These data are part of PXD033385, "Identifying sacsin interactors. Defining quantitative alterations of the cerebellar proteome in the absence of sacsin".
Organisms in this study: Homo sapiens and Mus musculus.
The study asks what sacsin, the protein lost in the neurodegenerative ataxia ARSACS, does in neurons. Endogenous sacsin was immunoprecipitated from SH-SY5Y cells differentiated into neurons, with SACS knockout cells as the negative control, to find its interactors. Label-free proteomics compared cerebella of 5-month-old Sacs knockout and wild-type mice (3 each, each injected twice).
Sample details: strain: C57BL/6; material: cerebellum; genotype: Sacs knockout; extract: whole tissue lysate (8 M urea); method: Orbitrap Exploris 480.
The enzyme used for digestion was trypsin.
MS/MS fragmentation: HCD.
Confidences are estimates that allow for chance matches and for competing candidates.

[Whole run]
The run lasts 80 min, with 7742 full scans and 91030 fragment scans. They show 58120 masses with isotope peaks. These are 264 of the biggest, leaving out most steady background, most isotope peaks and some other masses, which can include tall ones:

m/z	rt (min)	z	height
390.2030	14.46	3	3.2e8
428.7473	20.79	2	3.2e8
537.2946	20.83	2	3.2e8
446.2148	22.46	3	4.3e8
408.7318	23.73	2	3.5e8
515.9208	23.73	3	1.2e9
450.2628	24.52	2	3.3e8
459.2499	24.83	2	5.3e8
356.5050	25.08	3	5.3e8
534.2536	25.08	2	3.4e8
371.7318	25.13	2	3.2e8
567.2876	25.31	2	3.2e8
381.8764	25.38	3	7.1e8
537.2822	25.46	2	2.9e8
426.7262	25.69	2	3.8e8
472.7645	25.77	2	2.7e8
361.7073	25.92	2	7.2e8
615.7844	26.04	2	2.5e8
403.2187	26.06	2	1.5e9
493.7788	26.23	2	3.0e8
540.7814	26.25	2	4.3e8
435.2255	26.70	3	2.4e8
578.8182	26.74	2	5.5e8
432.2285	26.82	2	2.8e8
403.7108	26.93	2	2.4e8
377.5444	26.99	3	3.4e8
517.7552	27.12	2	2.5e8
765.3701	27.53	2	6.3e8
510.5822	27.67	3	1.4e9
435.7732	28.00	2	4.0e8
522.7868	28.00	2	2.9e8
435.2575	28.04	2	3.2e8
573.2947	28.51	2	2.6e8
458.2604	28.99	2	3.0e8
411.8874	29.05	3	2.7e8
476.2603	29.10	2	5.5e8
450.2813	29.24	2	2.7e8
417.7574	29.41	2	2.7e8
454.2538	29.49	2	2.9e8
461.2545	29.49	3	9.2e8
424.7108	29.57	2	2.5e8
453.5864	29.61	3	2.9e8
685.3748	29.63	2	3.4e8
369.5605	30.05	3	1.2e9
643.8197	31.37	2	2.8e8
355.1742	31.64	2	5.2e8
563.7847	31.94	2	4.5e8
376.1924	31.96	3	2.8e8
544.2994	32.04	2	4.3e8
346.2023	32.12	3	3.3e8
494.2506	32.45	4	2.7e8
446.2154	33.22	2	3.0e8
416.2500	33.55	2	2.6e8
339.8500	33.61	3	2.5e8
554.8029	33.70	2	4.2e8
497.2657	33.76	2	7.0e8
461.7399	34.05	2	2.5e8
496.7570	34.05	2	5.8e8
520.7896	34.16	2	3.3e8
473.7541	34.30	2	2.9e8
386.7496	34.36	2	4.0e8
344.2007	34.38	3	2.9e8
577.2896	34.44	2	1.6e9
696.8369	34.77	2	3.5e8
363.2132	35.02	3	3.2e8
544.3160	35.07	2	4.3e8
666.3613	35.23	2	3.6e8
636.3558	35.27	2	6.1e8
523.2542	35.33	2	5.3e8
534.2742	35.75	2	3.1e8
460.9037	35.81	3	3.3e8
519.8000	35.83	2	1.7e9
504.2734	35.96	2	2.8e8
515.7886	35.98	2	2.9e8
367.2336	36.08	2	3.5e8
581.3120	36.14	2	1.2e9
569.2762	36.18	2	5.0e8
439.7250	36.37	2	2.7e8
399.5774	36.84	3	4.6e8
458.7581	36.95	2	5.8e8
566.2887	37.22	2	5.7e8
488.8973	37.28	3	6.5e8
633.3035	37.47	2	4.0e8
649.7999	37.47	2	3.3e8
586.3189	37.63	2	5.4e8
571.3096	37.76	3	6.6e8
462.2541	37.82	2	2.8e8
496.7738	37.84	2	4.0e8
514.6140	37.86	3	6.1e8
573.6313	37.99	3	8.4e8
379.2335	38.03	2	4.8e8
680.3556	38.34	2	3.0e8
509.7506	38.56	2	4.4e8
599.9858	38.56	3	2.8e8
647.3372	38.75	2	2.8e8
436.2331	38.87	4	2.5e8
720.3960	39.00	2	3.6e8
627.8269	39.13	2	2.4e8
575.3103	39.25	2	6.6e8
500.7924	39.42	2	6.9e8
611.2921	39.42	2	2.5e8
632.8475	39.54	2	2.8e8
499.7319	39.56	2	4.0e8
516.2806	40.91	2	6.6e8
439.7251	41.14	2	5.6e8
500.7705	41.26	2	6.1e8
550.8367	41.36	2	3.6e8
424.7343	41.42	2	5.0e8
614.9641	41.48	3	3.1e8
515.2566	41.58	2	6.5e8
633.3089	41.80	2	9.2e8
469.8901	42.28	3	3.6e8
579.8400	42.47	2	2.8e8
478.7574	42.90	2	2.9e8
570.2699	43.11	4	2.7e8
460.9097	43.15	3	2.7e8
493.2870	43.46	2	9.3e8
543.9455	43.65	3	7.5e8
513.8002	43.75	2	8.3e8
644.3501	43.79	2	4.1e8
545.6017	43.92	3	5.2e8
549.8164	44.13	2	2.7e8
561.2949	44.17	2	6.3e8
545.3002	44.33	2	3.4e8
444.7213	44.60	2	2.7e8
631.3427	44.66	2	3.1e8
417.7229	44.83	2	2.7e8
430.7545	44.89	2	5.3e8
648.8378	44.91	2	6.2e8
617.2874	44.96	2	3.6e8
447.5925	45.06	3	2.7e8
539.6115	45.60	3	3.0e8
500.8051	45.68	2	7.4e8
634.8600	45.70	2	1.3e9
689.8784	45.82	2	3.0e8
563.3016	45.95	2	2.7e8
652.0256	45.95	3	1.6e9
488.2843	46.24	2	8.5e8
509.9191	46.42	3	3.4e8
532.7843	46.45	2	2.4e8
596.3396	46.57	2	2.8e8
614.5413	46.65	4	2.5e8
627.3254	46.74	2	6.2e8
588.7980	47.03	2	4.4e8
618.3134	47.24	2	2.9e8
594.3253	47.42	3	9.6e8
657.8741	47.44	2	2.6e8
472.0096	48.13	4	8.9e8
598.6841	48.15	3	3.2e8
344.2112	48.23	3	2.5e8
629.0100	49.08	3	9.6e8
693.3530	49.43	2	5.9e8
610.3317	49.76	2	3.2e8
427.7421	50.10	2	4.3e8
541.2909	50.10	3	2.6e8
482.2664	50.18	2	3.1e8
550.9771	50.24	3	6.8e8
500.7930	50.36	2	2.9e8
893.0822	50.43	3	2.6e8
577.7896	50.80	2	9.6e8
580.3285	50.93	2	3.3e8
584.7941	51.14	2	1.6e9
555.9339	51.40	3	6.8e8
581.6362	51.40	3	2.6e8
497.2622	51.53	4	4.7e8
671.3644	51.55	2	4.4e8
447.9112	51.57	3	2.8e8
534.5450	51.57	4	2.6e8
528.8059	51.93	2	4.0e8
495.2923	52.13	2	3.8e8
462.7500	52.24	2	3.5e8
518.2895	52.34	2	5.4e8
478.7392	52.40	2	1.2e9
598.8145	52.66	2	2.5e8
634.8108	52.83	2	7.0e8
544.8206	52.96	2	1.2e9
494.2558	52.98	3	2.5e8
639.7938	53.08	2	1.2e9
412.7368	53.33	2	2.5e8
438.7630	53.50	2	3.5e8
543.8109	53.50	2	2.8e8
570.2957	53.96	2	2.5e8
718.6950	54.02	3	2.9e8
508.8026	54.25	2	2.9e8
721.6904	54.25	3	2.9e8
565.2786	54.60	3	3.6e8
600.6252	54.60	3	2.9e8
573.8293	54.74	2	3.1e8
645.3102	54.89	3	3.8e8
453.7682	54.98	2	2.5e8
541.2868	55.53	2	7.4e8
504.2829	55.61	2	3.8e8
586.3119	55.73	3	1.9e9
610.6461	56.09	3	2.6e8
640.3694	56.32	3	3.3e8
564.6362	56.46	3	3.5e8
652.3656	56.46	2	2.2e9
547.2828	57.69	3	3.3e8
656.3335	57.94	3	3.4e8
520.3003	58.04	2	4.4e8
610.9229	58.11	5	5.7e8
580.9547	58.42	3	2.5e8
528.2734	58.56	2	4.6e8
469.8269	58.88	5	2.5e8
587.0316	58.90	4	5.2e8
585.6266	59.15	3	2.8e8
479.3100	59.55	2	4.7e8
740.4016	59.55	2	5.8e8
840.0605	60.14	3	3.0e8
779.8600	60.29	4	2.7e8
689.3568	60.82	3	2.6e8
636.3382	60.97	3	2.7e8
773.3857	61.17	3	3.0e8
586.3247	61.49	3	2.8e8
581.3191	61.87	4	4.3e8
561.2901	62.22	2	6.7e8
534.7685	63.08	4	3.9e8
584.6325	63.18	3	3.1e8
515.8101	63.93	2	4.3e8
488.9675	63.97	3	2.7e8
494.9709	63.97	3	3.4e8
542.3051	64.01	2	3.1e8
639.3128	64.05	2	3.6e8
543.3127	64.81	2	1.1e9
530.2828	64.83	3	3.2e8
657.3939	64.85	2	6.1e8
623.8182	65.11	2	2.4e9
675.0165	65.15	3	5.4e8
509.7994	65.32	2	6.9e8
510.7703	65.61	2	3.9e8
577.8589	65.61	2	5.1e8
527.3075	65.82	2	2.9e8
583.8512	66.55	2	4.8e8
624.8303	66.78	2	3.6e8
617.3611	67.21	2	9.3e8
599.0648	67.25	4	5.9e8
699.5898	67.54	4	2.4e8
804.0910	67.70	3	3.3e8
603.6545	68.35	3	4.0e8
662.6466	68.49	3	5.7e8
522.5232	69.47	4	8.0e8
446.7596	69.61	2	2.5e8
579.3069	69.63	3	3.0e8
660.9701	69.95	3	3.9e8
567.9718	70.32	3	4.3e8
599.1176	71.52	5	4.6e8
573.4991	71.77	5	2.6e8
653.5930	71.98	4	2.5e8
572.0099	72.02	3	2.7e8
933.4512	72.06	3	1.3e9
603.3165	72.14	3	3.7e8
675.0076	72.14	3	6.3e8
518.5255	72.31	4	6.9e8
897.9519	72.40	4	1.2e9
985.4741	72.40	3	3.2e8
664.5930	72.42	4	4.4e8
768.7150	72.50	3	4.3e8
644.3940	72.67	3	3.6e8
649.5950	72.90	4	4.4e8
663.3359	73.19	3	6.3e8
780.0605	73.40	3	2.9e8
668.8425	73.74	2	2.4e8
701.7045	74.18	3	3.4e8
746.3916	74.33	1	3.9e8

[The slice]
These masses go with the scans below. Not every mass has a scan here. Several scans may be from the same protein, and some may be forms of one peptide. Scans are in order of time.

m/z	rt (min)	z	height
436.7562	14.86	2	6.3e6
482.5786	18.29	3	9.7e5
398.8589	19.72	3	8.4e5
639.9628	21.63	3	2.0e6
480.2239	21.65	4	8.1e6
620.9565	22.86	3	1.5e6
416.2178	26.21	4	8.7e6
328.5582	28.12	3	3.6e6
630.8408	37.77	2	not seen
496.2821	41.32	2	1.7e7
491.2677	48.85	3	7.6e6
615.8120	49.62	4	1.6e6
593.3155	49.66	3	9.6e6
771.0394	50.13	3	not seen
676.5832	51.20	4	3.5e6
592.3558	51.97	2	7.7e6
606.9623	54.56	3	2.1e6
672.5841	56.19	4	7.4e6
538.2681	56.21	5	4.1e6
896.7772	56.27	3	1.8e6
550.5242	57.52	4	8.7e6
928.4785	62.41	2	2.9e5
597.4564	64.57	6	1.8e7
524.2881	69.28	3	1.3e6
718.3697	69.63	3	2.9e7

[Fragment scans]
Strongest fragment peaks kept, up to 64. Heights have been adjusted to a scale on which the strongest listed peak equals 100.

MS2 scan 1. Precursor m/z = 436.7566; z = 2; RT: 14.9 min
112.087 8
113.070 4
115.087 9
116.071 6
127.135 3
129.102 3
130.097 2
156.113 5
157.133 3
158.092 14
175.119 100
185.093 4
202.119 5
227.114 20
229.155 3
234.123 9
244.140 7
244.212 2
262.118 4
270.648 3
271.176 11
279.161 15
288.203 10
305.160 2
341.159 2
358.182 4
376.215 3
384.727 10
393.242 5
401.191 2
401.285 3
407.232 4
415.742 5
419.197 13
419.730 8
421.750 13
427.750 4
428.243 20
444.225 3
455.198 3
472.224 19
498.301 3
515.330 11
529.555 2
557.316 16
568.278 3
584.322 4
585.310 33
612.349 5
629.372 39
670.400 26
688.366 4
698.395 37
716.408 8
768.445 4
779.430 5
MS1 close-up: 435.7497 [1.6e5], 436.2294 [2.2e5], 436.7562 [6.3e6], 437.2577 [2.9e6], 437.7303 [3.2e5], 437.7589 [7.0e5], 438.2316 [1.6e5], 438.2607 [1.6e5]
Plausible peptides:
1) SRNNILR, probability 0.99
Source protein: Isocitrate dehydrogenase [NAD] subunit gamma 1, mitochondrial (Idh3g, P70404)
Fragment assignments:
y1+ 175.12
y2+ 288.20
y3+ 401.29
y4+ 515.33
y5+ 629.37
y6++ 393.24
b2+ 244.14
b3+ 358.18
b4+ 472.22
b5+ 585.31
b6+ 698.40
y1-NH3+ 158.09
y2-NH3+ 271.18
y4-NH3+ 498.30
y5-NH3+ 612.35
y6-NH3+ 768.45
y6-NH3++ 384.73
b2-NH3+ 227.11
b3-NH3+ 341.16
b4-NH3+ 455.20
b5-NH3+ 568.28
a5+ 557.32
a6+ 670.40
precursor-H2O++ 427.75
precursor-NH3++ 428.24
Imm-R-NH3 112.09

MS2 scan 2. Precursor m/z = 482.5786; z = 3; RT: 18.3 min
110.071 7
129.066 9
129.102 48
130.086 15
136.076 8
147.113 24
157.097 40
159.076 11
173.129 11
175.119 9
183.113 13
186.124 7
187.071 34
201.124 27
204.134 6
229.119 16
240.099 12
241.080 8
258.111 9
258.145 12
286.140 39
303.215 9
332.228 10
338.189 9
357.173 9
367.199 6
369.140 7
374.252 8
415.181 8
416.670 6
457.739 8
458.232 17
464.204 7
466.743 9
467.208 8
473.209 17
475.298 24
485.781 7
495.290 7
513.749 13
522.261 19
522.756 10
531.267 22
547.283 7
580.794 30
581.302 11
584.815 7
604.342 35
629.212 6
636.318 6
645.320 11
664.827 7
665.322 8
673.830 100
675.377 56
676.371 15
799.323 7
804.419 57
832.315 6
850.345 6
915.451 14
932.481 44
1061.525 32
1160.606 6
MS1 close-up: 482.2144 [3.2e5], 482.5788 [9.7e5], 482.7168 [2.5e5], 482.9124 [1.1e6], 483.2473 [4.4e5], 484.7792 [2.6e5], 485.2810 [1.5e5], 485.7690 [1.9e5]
Plausible peptides:
1) VGEVEQEAETARK, probability 0.99
Source protein: Liprin-alpha-2 (Ppfia2, Q8BSS9)
Fragment assignments:
y1+ 147.11
y2+ 303.22
y3+ 374.25
y4+ 475.30
y5+ 604.34
y6+ 675.38
y6++ 338.19
y7+ 804.42
y8+ 932.48
y8++ 466.74
y9+ 1061.53
y9++ 531.27
y10++ 580.79
y11++ 645.32
y12++ 673.83
b2+ 157.10
b3+ 286.14
y1-NH3+ 130.09
y8-NH3+ 915.45
y8-H2O++ 457.74
y8-NH3++ 458.23
y9-H2O++ 522.26
y9-NH3++ 522.76
y11-H2O++ 636.32
y12-H2O++ 664.83
y12-NH3++ 665.32
b4-H2O+ 367.20
a2+ 129.10
a3+ 258.15
int. GE-CO 159.08
int. GE 187.07
int. EV-CO 201.12
int. EV 229.12
int. EQ-H2O 240.10
int. EQ 258.11
int. GEVE 415.18

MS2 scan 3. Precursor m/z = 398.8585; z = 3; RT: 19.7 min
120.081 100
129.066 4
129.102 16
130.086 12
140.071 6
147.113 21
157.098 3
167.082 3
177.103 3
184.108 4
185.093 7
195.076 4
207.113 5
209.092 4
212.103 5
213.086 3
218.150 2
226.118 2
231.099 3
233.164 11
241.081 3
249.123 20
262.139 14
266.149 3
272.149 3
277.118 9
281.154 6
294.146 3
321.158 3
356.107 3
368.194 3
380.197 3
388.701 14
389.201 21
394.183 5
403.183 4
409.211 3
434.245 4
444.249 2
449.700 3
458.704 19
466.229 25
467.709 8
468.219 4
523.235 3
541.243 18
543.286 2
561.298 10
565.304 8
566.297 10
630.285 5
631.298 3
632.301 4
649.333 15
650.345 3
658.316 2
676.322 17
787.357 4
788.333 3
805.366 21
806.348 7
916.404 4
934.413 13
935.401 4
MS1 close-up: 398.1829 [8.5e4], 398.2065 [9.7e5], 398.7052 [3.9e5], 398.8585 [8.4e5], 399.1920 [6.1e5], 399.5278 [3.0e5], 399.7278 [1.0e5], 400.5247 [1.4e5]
Plausible peptides:
1) LFEEDEREK, probability 0.99
Source protein: PALM2-AKAP2 fusion protein (Pakap, O54931)
Fragment assignments:
y1+ 147.11
y4+ 561.30
y4++ 281.15
y5+ 676.32
y6+ 805.37
y6++ 403.18
y7+ 934.41
y7++ 467.71
y8++ 541.24
y1-H2O+ 129.10
y1-NH3+ 130.09
y4-H2O+ 543.29
y4-H2O++ 272.15
y5-H2O+ 658.32
y6-H2O+ 787.36
y6-NH3+ 788.33
y6-H2O++ 394.18
y7-H2O+ 916.40
y7-H2O++ 458.70
a2+ 233.16
int. FE-CO 249.12
int. FE 277.12
Imm-F 120.08

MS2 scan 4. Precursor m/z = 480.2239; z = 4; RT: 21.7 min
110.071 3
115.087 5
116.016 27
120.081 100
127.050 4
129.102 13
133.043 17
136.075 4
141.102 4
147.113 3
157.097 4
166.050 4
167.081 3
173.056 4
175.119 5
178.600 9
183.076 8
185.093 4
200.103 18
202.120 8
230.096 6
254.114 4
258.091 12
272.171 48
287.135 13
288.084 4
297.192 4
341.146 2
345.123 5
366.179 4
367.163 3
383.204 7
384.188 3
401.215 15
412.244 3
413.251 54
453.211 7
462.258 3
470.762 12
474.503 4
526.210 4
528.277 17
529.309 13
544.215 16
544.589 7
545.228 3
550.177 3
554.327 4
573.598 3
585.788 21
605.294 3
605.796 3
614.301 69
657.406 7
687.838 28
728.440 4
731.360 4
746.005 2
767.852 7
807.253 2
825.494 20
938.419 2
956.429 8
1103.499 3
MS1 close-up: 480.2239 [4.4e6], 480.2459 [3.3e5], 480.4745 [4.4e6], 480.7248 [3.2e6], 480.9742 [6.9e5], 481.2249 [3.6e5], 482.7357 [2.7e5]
Plausible peptides:
1) AQSPC[+57.0215]FGDDDPAKKEPR, probability 0.99
Source protein: Secernin-1 (Scrn1, Q9CZC8)
Fragment assignments:
y1+ 175.12
y2+ 272.17
y3+ 401.22
y4+ 529.31
y5+ 657.41
y6+ 728.44
y7+ 825.49
y7++ 413.25
y8++ 470.76
y9++ 528.28
y10++ 585.79
y11++ 614.30
y12++ 687.84
y13++ 767.85
y14+++ 544.59
y15+++ 573.60
b2+ 200.10
b3+ 287.14
b4+ 384.19
b5+ 544.22
y3-H2O+ 383.20
y11-H2O++ 605.29
b2-NH3+ 183.08
b4-H2O+ 366.18
b4-NH3+ 367.16
b5-H2O+ 526.21
int. SP-CO 157.10
int. SP-H2O 167.08
int. GD 173.06
int. SP 185.09
int. PC[+57.0215]-CO 230.10
int. PC[+57.0215] 258.09
int. GDD 288.08
int. PAK 297.19
int. SPC[+57.0215] 345.12
int. PAKKE 554.33
Imm-F 120.08
Imm-C(cam) 133.04
y11-H2O++ isotope 605.80

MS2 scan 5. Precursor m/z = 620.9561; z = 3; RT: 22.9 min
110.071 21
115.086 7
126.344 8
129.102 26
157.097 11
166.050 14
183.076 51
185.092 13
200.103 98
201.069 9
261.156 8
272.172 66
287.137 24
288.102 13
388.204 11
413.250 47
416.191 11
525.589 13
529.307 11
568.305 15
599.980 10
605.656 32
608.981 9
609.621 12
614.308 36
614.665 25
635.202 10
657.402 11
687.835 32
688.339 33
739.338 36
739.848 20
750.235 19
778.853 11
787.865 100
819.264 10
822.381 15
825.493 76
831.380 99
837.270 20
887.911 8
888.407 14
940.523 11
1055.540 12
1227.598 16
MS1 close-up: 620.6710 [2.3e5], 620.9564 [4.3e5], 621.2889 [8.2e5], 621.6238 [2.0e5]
Against scan 4, this peptide measures about 57.02 Da lighter. The peaks in common include scan 4's b3+, y2+, y4+, y5+, y7+, y7++, y11++ and y12++. Moved by the same mass, divided by the ion's charge: scan 4's y13++ to 739.34.
Plausible peptides:
1) AQSPCFGDDDPAKKEPR, probability 0.99
Source protein: Secernin-1 (Scrn1, Q9CZC8)
Fragment assignments:
y2+ 272.17
y4+ 529.31
y5+ 657.40
y7+ 825.49
y7++ 413.25
y8+ 940.52
y9+ 1055.54
y11+ 1227.60
y11++ 614.31
y12++ 687.84
y13++ 739.34
y14++ 787.87
y15++ 831.38
b2+ 200.10
b3+ 287.14
y14-H2O++ 778.85
y15-H2O++ 822.38
b2-NH3+ 183.08
int. SP-CO 157.10
int. SP 185.09
int. PC 201.07
int. SPC 288.10
y12++ isotope 688.34

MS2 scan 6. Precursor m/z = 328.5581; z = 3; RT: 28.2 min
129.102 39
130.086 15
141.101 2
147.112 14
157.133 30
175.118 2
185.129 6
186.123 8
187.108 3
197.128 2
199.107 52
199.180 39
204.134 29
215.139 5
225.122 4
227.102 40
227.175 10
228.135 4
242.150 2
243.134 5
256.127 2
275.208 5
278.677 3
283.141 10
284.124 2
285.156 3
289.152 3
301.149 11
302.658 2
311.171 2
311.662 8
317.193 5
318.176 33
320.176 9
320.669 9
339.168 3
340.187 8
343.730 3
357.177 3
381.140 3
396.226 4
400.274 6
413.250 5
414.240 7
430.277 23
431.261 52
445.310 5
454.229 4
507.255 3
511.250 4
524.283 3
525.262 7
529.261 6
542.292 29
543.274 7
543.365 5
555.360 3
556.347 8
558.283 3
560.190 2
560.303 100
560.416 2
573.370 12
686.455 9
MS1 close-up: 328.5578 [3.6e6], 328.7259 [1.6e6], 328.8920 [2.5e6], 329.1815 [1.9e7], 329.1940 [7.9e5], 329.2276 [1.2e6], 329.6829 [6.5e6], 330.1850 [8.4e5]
Plausible peptides:
1) ALLIQAVKK, probability 0.99
Source protein: Tumor protein p63-regulated gene 1-like protein (Tprg1l, Q9DBS2)
Fragment assignments:
y1+ 147.11
y2+ 275.21
y4+ 445.31
y5+ 573.37
y6+ 686.46
y6++ 343.73
y7++ 400.27
b2+ 185.13
y1-H2O+ 129.10
y1-NH3+ 130.09
y5-NH3+ 556.35
y5-NH3++ 278.68
a2+ 157.13

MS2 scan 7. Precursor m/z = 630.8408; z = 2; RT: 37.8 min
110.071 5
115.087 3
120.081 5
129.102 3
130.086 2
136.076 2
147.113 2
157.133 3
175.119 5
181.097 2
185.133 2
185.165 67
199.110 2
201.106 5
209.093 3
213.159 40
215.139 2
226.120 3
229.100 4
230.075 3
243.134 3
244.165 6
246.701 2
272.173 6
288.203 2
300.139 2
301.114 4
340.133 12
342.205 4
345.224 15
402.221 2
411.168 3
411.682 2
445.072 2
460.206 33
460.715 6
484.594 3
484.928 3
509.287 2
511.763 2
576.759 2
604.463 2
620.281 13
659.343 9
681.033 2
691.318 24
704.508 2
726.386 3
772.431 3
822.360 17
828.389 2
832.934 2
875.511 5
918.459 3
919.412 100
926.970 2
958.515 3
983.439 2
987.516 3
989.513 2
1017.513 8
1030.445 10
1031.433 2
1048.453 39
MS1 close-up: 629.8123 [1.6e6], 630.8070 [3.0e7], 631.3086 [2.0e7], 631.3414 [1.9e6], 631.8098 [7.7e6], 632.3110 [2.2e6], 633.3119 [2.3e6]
Plausible peptides: unknown

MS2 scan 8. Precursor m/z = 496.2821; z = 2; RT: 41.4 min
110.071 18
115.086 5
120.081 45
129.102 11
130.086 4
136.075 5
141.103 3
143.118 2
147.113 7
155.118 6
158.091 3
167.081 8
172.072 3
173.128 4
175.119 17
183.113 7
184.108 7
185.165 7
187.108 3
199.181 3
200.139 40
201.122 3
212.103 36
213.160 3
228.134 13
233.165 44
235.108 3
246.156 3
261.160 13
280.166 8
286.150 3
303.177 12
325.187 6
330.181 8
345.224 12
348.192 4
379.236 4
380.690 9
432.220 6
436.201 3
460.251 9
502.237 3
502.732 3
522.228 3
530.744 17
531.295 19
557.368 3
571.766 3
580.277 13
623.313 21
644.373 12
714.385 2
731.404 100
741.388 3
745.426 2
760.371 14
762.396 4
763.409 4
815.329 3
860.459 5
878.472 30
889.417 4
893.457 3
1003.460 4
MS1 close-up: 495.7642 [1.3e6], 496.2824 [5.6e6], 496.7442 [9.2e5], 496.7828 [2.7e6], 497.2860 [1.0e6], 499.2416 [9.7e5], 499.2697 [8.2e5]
Plausible peptides:
1) IFSIVEQR, probability 0.99
Source protein: Histidine--tRNA ligase, cytoplasmic (Hars1, Q61035)
Fragment assignments:
y1+ 175.12
y2+ 303.18
y3+ 432.22
y5+ 644.37
y6+ 731.40
y7+ 878.47
b2+ 261.16
b3+ 348.19
y1-NH3+ 158.09
y2-NH3+ 286.15
y7-H2O+ 860.46
b3-H2O+ 330.18
a2+ 233.17
int. SI-CO 173.13
int. SI-H2O 183.11
int. IV-CO 185.17
int. SI 201.12
int. IV 213.16
int. FS 235.11
Imm-F 120.08

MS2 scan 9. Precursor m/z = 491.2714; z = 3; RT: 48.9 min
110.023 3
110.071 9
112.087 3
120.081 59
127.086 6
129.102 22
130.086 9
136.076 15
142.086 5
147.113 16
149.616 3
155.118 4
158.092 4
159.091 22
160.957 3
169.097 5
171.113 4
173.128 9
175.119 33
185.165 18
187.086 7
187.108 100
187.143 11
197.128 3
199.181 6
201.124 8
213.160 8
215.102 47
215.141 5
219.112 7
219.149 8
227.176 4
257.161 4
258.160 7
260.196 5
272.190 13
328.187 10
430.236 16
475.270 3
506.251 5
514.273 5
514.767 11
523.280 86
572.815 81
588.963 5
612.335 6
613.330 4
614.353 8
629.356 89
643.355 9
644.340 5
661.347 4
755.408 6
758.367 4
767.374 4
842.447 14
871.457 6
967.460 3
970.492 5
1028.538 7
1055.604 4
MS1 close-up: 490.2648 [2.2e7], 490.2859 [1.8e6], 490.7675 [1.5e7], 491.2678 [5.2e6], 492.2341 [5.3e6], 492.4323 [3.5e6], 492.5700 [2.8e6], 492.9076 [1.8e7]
Plausible peptides:
1) DVLVWSNDRVIR, probability 0.99
Source protein: Liprin-alpha-2 (Ppfia2, Q8BSS9) (or a close relative)
Fragment assignments:
y1+ 175.12
y4++ 272.19
y7++ 430.24
y8++ 523.28
y9++ 572.82
y10++ 629.36
b2+ 215.10
b3+ 328.19
b5+ 613.33
y1-NH3+ 158.09
y6-NH3+ 755.41
y7-NH3+ 842.45
y8-H2O++ 514.27
y8-NH3++ 514.77
a2+ 187.11
int. VL-CO 185.17
int. VL 213.16
Imm-R-NH3 112.09
Imm-W 159.09

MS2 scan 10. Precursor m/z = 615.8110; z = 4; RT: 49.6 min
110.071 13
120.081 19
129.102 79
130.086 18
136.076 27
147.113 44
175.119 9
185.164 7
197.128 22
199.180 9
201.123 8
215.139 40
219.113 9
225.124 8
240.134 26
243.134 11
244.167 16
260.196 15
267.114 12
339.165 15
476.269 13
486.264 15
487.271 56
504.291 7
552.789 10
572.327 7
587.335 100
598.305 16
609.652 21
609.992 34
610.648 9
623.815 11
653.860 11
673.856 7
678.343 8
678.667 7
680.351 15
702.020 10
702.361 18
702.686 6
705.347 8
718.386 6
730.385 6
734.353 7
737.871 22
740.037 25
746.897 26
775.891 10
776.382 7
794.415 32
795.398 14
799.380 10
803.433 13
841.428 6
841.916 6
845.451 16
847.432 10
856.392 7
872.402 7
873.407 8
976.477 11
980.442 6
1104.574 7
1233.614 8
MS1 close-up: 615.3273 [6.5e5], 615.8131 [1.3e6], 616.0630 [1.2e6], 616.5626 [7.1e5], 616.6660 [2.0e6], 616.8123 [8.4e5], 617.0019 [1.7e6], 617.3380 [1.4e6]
Plausible peptides:
1) ELNAC[+57.0215]REQLLEKEEEISELK, probability 0.99
Source protein: Liprin-alpha-2 (Ppfia2, Q8BSS9)
Fragment assignments:
y1+ 147.11
y2+ 260.20
y4+ 476.27
y6+ 718.39
y7+ 847.43
y8+ 976.48
y9+ 1104.57
y9++ 552.79
y10+ 1233.61
y11++ 673.86
y12++ 730.39
y12+++ 487.27
y13++ 794.42
y16+++ 678.34
y17+++ 702.02
y18+++ 740.04
b2+ 243.13
b18+++ 734.35
y1-H2O+ 129.10
y1-NH3+ 130.09
y5-NH3+ 572.33
b2-H2O+ 225.12
b3-H2O+ 339.17
a2+ 215.14
y17+++ isotope 702.36

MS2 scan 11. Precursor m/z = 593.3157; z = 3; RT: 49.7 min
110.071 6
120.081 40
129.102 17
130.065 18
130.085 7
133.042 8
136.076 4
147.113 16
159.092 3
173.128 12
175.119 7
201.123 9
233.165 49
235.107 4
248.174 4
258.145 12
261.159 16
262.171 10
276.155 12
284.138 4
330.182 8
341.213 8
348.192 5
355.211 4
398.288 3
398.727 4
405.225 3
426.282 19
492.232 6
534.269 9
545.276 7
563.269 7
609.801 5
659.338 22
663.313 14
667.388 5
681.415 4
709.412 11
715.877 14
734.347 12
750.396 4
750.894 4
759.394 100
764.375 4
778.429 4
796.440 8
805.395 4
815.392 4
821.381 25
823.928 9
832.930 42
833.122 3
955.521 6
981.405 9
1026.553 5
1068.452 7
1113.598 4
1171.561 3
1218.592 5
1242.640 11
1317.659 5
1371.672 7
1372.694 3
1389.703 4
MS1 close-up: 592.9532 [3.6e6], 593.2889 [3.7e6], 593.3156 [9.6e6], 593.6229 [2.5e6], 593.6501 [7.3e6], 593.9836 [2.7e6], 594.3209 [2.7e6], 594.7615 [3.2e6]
Against scan 8, the neutral mass is about 786.38 Da heavier. Shared peaks include scan 8's b2+ and b3+. Moved by the same mass: that scan's y3+ to 1218.59 (y10+ here).
Plausible peptides:
1) IFSIVEQRLEASEEK, probability 0.99
Source protein: Histidine--tRNA ligase, cytoplasmic (Hars1, Q61035)
Fragment assignments:
y1+ 147.11
y2+ 276.16
y4+ 492.23
y5+ 563.27
y7+ 805.40
y9++ 545.28
y10+ 1218.59
y10++ 609.80
y11+ 1317.66
y11++ 659.34
y12++ 715.88
y13++ 759.39
y14++ 832.93
b2+ 261.16
b3+ 348.19
y1-H2O+ 129.10
y1-NH3+ 130.09
y2-H2O+ 258.15
y13-H2O++ 750.40
y14-H2O++ 823.93
b3-H2O+ 330.18
a2+ 233.17
int. SI-CO 173.13
int. SI 201.12
int. FS 235.11
Imm-F 120.08
y13-H2O++ isotope 750.89
Probably co-isolated: VRGLPWSC[+57.0215]SAEEVMR (3+, m/z 592.95): y1+ 175.12, y3+ 405.23, b4+ 426.28, y4+ 534.27, y5+ 663.31, b6+ 709.41, y6+ 734.35, y7+ 821.38

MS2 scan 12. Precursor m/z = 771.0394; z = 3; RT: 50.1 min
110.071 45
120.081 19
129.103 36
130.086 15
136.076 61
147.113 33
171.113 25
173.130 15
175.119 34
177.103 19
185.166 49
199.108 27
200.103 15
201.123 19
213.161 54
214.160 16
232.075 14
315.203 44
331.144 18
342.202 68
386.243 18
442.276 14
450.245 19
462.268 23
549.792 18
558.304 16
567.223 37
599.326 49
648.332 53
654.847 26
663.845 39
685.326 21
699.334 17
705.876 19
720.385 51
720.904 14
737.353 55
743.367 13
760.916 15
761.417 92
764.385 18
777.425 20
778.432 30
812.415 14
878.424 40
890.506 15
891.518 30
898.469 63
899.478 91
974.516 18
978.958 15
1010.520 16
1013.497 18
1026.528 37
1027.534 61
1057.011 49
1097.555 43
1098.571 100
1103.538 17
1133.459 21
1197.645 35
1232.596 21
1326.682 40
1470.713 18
Plausible peptides:
1) TPSGNVWVTHEEMENLTAPAK, probability 0.99
Source protein: Liprin-alpha-2 (Ppfia2, Q8BSS9)
Fragment assignments:
y1+ 147.11
y3+ 315.20
y4+ 386.24
y9+ 974.52
y10+ 1103.54
y11+ 1232.60
y12++ 685.33
y13+ 1470.71
y15++ 878.42
y18++ 1013.50
y19++ 1057.01
b2+ 199.11
y1-H2O+ 129.10
y1-NH3+ 130.09
y2-NH3+ 201.12
a2+ 171.11
Imm-H 110.07

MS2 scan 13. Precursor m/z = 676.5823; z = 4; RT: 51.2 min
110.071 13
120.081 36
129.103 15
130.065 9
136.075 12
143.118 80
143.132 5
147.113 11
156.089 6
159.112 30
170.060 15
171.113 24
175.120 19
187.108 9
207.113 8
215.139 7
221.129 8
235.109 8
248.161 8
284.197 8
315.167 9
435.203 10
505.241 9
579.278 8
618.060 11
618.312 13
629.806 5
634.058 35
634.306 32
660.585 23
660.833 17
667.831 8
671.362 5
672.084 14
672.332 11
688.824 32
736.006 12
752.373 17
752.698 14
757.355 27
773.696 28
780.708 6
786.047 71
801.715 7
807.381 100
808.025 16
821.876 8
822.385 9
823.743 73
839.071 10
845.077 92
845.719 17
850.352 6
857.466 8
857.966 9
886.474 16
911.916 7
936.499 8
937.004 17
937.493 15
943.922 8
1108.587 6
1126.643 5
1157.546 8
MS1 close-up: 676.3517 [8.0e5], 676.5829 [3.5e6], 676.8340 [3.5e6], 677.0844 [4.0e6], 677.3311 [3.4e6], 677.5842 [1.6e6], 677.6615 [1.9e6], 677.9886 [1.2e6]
Plausible peptides:
1) GLLTIRYPM[+15.9949]EHGVVRDWNDMER, probability 0.99
Source protein: Beta-centractin (Actr1b, Q8R5C5)
Fragment assignments:
y1+ 175.12
y3+ 435.20
y6+ 850.35
y11++ 688.82
y12++ 757.36
y12+++ 505.24
y13++ 821.88
y15++ 943.92
y17+++ 736.01
y18+++ 773.70
y19+++ 807.38
y20+++ 845.08
y20++++ 634.06
b2+ 171.11
b3+ 284.20
y15-CH4SO++ 911.92
a2+ 143.12
precursor-CH4SO++++ 660.59
precursor-H2O++++ 672.08
precursor-NH3++++ 672.33
int. LT 215.14
Imm-H 110.07
Imm-Y 136.08
y20++++ isotope 634.31
precursor-CH4SO++++ isotope 660.83
y13++ isotope 822.39

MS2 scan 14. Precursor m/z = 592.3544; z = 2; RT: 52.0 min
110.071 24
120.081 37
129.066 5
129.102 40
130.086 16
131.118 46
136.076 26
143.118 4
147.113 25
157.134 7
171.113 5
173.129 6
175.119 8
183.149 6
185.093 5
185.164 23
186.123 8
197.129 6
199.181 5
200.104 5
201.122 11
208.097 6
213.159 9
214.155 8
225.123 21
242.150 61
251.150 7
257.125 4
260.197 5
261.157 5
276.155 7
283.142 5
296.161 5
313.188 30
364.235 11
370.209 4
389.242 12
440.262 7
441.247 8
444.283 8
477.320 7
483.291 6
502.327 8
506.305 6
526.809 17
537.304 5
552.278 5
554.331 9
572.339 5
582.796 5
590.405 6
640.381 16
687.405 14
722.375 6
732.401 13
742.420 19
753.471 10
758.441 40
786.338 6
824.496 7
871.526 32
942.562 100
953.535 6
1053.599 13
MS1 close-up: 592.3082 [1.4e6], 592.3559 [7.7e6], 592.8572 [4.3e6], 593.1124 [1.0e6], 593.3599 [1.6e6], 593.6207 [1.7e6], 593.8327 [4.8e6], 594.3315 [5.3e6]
Plausible peptides:
1) LQALANALLEK, probability 0.99
Source protein: Mitochondrial inner membrane m-AAA protease component paraplegin (Spg7, Q3ULF4)
Fragment assignments:
y1+ 147.11
y2+ 276.16
y3+ 389.24
y4+ 502.33
y6+ 687.41
y7+ 758.44
y8+ 871.53
y9+ 942.56
b2+ 242.15
b3+ 313.19
y1-H2O+ 129.10
y1-NH3+ 130.09
y10-NH3+ 1053.60
y10-H2O++ 526.81
b2-NH3+ 225.12
b3-NH3+ 296.16
a2+ 214.16
int. QA 200.10
int. ANA 257.13
int. ALAN 370.21

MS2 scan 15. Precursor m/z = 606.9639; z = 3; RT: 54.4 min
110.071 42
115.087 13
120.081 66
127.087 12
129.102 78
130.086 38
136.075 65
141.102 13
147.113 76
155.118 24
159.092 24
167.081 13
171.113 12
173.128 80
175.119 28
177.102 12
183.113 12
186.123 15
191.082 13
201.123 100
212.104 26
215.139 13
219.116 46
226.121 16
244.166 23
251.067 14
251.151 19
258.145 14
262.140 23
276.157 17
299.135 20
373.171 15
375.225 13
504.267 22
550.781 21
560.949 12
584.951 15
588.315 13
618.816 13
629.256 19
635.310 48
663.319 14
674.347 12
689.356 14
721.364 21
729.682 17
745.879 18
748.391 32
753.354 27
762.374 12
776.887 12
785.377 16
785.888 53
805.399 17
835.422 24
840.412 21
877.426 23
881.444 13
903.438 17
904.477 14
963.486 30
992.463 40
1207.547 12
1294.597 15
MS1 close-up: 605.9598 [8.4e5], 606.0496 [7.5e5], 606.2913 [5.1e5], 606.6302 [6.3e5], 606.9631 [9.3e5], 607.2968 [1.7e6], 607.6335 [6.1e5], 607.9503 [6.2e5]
Plausible peptides:
1) SLLPNSSQDELMEVEK, probability 0.99
Source protein: Serine/arginine repetitive matrix protein 2 (Srrm2, Q8BTI8)
Fragment assignments:
y1+ 147.11
y2+ 276.16
y3+ 375.23
y4+ 504.27
y5+ 635.31
y6+ 748.39
y7+ 877.43
y8+ 992.46
y10+ 1207.55
y11+ 1294.60
y13++ 753.35
b2+ 201.12
y1-H2O+ 129.10
y1-NH3+ 130.09
y2-H2O+ 258.15
b2-H2O+ 183.11
a2+ 173.13
int. PNS 299.14
int. PNSSQD 629.26

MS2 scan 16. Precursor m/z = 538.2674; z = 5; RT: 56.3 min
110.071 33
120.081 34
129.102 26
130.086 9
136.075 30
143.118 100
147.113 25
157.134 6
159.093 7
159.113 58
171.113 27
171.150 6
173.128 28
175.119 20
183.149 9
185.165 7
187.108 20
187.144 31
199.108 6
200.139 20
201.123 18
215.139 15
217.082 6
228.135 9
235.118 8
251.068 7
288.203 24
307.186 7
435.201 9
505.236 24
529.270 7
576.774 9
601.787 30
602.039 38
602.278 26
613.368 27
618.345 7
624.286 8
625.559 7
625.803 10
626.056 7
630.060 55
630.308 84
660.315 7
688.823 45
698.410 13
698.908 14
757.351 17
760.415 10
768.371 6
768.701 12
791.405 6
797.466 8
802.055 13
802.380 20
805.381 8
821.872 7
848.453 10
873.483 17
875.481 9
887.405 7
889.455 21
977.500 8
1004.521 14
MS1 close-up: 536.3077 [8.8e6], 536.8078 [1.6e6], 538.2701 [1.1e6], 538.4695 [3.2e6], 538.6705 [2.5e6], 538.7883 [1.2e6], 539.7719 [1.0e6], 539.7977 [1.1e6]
Relative to scan 13, the neutral mass is about 16.00 Da lighter. Recurring here: that scan's b2+, y1+, y3+, y11++, y12++, y12+++ and y13++. Shifted by that mass, divided by the ion's charge: that scan's y18+++ to 768.37, y19+++ to 802.06.
Plausible peptides:
1) GLLTIRYPMEHGVVRDWNDMER, probability 0.99
Source protein: Beta-centractin (Actr1b, Q8R5C5)
Fragment assignments:
y1+ 175.12
y3+ 435.20
y10++ 660.32
y11++ 688.82
y12++ 757.35
y12+++ 505.24
y13++ 821.87
y14++ 887.41
y15+++ 624.29
y18+++ 768.37
y19+++ 802.06
b2+ 171.11
a2+ 143.12
Imm-H 110.07
Imm-Y 136.08
Imm-W 159.09
y18+++ isotope 768.70

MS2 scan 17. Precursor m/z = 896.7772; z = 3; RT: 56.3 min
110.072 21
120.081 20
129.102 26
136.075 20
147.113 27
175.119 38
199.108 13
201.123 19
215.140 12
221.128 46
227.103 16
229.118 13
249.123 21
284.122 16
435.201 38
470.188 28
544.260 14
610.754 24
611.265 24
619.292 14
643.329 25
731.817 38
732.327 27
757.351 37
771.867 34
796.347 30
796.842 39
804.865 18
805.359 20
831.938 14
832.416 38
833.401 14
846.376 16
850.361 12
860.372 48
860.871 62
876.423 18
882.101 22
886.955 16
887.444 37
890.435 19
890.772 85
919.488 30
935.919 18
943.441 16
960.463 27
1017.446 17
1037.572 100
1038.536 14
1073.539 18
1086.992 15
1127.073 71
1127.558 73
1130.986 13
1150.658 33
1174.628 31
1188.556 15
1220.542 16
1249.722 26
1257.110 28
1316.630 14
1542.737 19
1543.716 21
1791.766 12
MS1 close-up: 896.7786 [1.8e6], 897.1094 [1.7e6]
Plausible peptides:
1) GLLTIRYPMEHGVVRDWNDMER picked at isotope +1, probability 0.90
Source protein: Beta-centractin (Actr1b, Q8R5C5)
Fragment assignments:
y1+ 175.12
y3+ 435.20
y6+ 850.36
y9+ 1220.54
y12++ 757.35
y15++ 935.92
y16++ 1017.45
b10+ 1174.63
b16++ 919.49
b19++ 1127.07
b21++ 1257.11
y17-NH3++ 1086.99
precursor-H2O+++ 890.44
precursor-NH3+++ 890.77
Imm-H 110.07
Imm-Y 136.08

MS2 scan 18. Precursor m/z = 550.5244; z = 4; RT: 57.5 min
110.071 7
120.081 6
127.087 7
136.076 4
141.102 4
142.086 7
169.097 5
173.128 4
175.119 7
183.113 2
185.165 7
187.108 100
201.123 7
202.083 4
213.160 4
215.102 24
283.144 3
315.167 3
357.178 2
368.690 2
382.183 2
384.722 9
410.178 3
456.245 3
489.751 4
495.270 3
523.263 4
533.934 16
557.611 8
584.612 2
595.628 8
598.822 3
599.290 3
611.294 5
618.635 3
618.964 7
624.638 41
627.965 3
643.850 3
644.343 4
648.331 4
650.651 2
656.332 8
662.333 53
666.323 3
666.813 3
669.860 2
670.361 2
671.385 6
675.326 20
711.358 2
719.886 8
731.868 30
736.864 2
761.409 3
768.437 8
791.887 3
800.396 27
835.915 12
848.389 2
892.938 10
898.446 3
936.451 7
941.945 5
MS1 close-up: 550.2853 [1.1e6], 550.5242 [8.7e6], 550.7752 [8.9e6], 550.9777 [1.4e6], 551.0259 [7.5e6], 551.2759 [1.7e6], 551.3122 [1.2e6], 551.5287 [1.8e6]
Plausible peptides:
1) DVLSNAHIQNELEREFER, probability 0.99
Source protein: DNA-directed RNA polymerase II subunit RPB1 (Polr2a, P08775)
Fragment assignments:
y1+ 175.12
y5++ 368.69
y10++ 675.33
y11++ 731.87
y12++ 800.40
y12+++ 533.93
y13++ 835.92
y13+++ 557.61
y14++ 892.94
y14+++ 595.63
y15++ 936.45
y15+++ 624.64
y16+++ 662.33
b2+ 215.10
b9++ 489.75
b11++ 611.29
y6-NH3+ 848.39
y10-H2O++ 666.32
y10-NH3++ 666.81
y12-NH3++ 791.89
a2+ 187.11
int. LS-CO 173.13
int. LS-H2O 183.11
int. VL-CO 185.17
int. LS 201.12
int. SN 202.08
int. VL 213.16
int. LSN 315.17
int. NEL 357.18
int. SNAH 410.18
Imm-H 110.07
Imm-F 120.08

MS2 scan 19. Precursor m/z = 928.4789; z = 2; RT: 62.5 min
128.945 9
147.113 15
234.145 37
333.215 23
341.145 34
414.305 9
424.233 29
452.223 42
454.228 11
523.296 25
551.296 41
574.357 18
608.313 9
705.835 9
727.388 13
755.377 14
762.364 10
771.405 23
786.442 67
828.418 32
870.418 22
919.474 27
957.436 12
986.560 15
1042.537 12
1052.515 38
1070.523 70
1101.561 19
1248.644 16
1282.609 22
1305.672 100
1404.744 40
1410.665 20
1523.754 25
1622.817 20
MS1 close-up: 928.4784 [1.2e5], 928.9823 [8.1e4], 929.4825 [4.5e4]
Plausible peptides:
1) SLGGHVGFDSLPDQLVSK, probability 0.99
Source protein: Septin-8 (Septin8, Q8CHH9)
Fragment assignments:
y1+ 147.11
y2+ 234.15
y3+ 333.22
y5+ 574.36
y7+ 786.44
y9+ 986.56
y10+ 1101.56
y11+ 1248.64
y12+ 1305.67
y13+ 1404.74
y14++ 771.41
y16++ 828.42
b5+ 452.22
b6+ 551.30
b7+ 608.31
b8+ 755.38
b9+ 870.42
b10+ 957.44
b11+ 1070.52
b13+ 1282.61
b14+ 1410.67
b14++ 705.84
b15+ 1523.75
b15++ 762.36
b16+ 1622.82
b11-H2O+ 1052.52
a5+ 424.23
a6+ 523.30
a8+ 727.39
a11+ 1042.54
precursor-H2O++ 919.47
int. PDQ 341.15
int. LPDQ 454.23

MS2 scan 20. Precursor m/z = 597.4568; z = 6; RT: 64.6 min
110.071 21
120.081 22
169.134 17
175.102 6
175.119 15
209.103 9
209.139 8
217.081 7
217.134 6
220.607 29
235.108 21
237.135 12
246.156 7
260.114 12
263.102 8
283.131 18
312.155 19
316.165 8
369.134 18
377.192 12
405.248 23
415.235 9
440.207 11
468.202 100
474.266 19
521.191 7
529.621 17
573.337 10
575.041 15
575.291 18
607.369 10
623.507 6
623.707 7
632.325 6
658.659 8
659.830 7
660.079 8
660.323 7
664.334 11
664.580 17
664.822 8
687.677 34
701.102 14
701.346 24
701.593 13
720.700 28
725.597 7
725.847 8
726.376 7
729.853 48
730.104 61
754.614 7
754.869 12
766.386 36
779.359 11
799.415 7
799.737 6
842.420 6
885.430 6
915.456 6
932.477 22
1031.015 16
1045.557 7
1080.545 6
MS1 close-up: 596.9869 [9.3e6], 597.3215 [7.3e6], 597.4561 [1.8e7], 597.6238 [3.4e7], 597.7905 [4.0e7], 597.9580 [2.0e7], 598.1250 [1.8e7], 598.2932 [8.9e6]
Plausible peptides:
1) HAC[+57.0215]VPVDFEEVHVSSNADEEDIRNAIMAIRR, probability 0.99
Source protein: Isocitrate dehydrogenase [NAD] subunit gamma 1, mitochondrial (Idh3g, P70404)
Fragment assignments:
y1+ 175.12
y10++ 607.37
y10+++ 405.25
y13+++ 529.62
y17+++ 658.66
y18++ 1031.02
y18+++ 687.68
y19++ 1080.55
y19+++ 720.70
y20+++ 766.39
y21+++ 799.42
y22+++ 842.42
y23+++ 885.43
b2+ 209.10
b3+ 369.13
b4+ 468.20
b5++ 283.13
b7+ 779.36
a4+ 440.21
int. VH-CO 209.14
int. DF-CO 235.11
int. VH 237.14
int. DF 263.10
int. PVD 312.16
int. DFEE 521.19
Imm-H 110.07
Imm-F 120.08

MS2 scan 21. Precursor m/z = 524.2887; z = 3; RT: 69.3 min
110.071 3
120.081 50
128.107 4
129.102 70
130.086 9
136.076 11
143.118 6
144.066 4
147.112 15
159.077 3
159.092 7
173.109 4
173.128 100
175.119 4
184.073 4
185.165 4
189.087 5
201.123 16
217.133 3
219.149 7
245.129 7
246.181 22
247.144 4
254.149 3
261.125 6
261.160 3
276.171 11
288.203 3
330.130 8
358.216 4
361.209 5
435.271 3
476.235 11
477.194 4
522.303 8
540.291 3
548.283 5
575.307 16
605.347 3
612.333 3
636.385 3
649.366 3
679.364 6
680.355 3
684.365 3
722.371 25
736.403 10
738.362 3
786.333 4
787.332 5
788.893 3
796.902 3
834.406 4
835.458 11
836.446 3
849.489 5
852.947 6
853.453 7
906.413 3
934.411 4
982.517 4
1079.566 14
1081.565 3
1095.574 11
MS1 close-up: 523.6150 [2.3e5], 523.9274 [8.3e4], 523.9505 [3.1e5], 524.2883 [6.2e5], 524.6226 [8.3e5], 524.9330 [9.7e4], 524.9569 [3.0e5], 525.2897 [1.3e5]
Plausible peptides:
1) SIFKP[+15.9949]FIFVDDVK, probability 0.75
Source protein: Secernin-1 (Scrn1, Q9CZC8), if the peptide is right
Fragment assignments:
y1+ 147.11
y2+ 246.18
y3+ 361.21
y4+ 476.24
y5+ 575.31
y6+ 722.37
y7+ 835.46
y8+ 982.52
y9+ 1095.57
y9++ 548.28
y10++ 612.33
b2+ 201.12
b6+ 736.40
b7+ 849.49
y1-H2O+ 129.10
y1-NH3+ 130.09
a2+ 173.13
int. FV-CO 219.15
int. FV 247.14
int. P[+15.9949]F 261.13
int. IF 261.16
int. FK 276.17
int. VDD 330.13
Imm-F 120.08

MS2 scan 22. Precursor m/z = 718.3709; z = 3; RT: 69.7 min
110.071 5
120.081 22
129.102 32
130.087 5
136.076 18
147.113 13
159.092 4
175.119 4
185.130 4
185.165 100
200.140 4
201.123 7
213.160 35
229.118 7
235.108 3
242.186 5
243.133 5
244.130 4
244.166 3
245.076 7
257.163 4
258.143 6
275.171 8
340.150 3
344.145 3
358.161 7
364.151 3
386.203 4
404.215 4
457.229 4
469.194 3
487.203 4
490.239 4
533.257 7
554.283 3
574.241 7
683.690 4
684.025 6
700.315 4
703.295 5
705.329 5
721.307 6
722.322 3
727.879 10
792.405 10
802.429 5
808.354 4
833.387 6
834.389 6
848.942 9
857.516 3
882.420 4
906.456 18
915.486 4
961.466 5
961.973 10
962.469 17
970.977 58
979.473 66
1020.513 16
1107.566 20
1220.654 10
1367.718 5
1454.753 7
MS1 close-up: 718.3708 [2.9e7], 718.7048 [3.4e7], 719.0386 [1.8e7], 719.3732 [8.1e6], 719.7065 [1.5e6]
Plausible peptides:
1) LVEDLESFLKPYSVEEQK, probability 0.99
Source protein: Sodium/potassium-transporting ATPase subunit beta-3 (Atp1b3, P97370)
Fragment assignments:
y1+ 147.11
y2+ 275.17
y3+ 404.22
y4+ 533.26
y7+ 882.42
y8+ 979.47
y8++ 490.24
y9+ 1107.57
y9++ 554.28
y10+ 1220.65
y11+ 1367.72
y12+ 1454.75
y12++ 727.88
y13++ 792.41
y14++ 848.94
y15++ 906.46
y16++ 970.98
y17++ 1020.51
b2+ 213.16
b4+ 457.23
y1-H2O+ 129.10
y1-NH3+ 130.09
y2-H2O+ 257.16
y2-NH3+ 258.14
y3-H2O+ 386.20
y8-H2O+ 961.47
y16-H2O++ 961.97
y16-NH3++ 962.47
a2+ 185.17
int. VE-CO 201.12
int. VE 229.12
int. SF 235.11
int. LK 242.19
int. LE 243.13
int. ED 245.08
int. EDL-H2O 340.15
int. VED 344.15
int. EDL 358.16
int. ESF 364.15
int. EDLE 487.20
Imm-F 120.08
Imm-Y 136.08

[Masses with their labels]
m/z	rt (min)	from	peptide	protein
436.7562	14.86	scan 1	SRNNILR	Idh3g
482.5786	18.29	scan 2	VGEVEQEAETARK	Ppfia2
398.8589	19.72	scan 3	LFEEDEREK	Pakap
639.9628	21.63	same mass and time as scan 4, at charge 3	AQSPC[+57.0215]FGDDDPAKKEPR	Scrn1
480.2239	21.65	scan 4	AQSPC[+57.0215]FGDDDPAKKEPR	Scrn1
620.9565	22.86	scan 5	AQSPCFGDDDPAKKEPR	Scrn1
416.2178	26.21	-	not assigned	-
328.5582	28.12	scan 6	ALLIQAVKK	Tprg1l
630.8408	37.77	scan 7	not assigned	-
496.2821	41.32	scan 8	IFSIVEQR	Hars1
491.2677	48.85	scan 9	DVLVWSNDRVIR	Ppfia2 (or a close relative)
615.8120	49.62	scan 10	ELNAC[+57.0215]REQLLEKEEEISELK	Ppfia2
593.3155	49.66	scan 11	IFSIVEQRLEASEEK	Hars1
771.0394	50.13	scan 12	TPSGNVWVTHEEMENLTAPAK	Ppfia2
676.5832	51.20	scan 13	GLLTIRYPM[+15.9949]EHGVVRDWNDMER	Actr1b
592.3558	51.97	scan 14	LQALANALLEK	Spg7
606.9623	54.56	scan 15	SLLPNSSQDELMEVEK	Srrm2
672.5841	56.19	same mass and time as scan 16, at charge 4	GLLTIRYPMEHGVVRDWNDMER	Actr1b
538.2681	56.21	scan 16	GLLTIRYPMEHGVVRDWNDMER	Actr1b
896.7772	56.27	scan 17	GLLTIRYPMEHGVVRDWNDMER picked at isotope +1	Actr1b
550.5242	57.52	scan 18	DVLSNAHIQNELEREFER	Polr2a
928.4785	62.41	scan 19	SLGGHVGFDSLPDQLVSK	Septin8
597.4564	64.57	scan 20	HAC[+57.0215]VPVDFEEVHVSSNADEEDIRNAIMAIRR	Idh3g
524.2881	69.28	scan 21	SIFKP[+15.9949]FIFVDDVK (uncertain)	Scrn1, if the peptide is right
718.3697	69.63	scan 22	LVEDLESFLKPYSVEEQK	Atp1b3

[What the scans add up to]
- Scans 1 and 20: 2 peptides of Isocitrate dehydrogenase [NAD] subunit gamma 1, mitochondrial (Idh3g, P70404). These scans cover residues 79-109 and 130-136 of its 393 residues.
- Scans 2, 9, 10 and 12: 4 peptides of Liprin-alpha-2 (Ppfia2, Q8BSS9). These scans cover residues 109-128, 298-310, 975-995 and 1104-1115 of its 1257 residues. 1 of the peptides could also come from a close relative.
- Scans 8 and 11: 2 peptides of Histidine--tRNA ligase, cytoplasmic (Hars1, Q61035). These scans cover residues 389-403 of its 509 residues.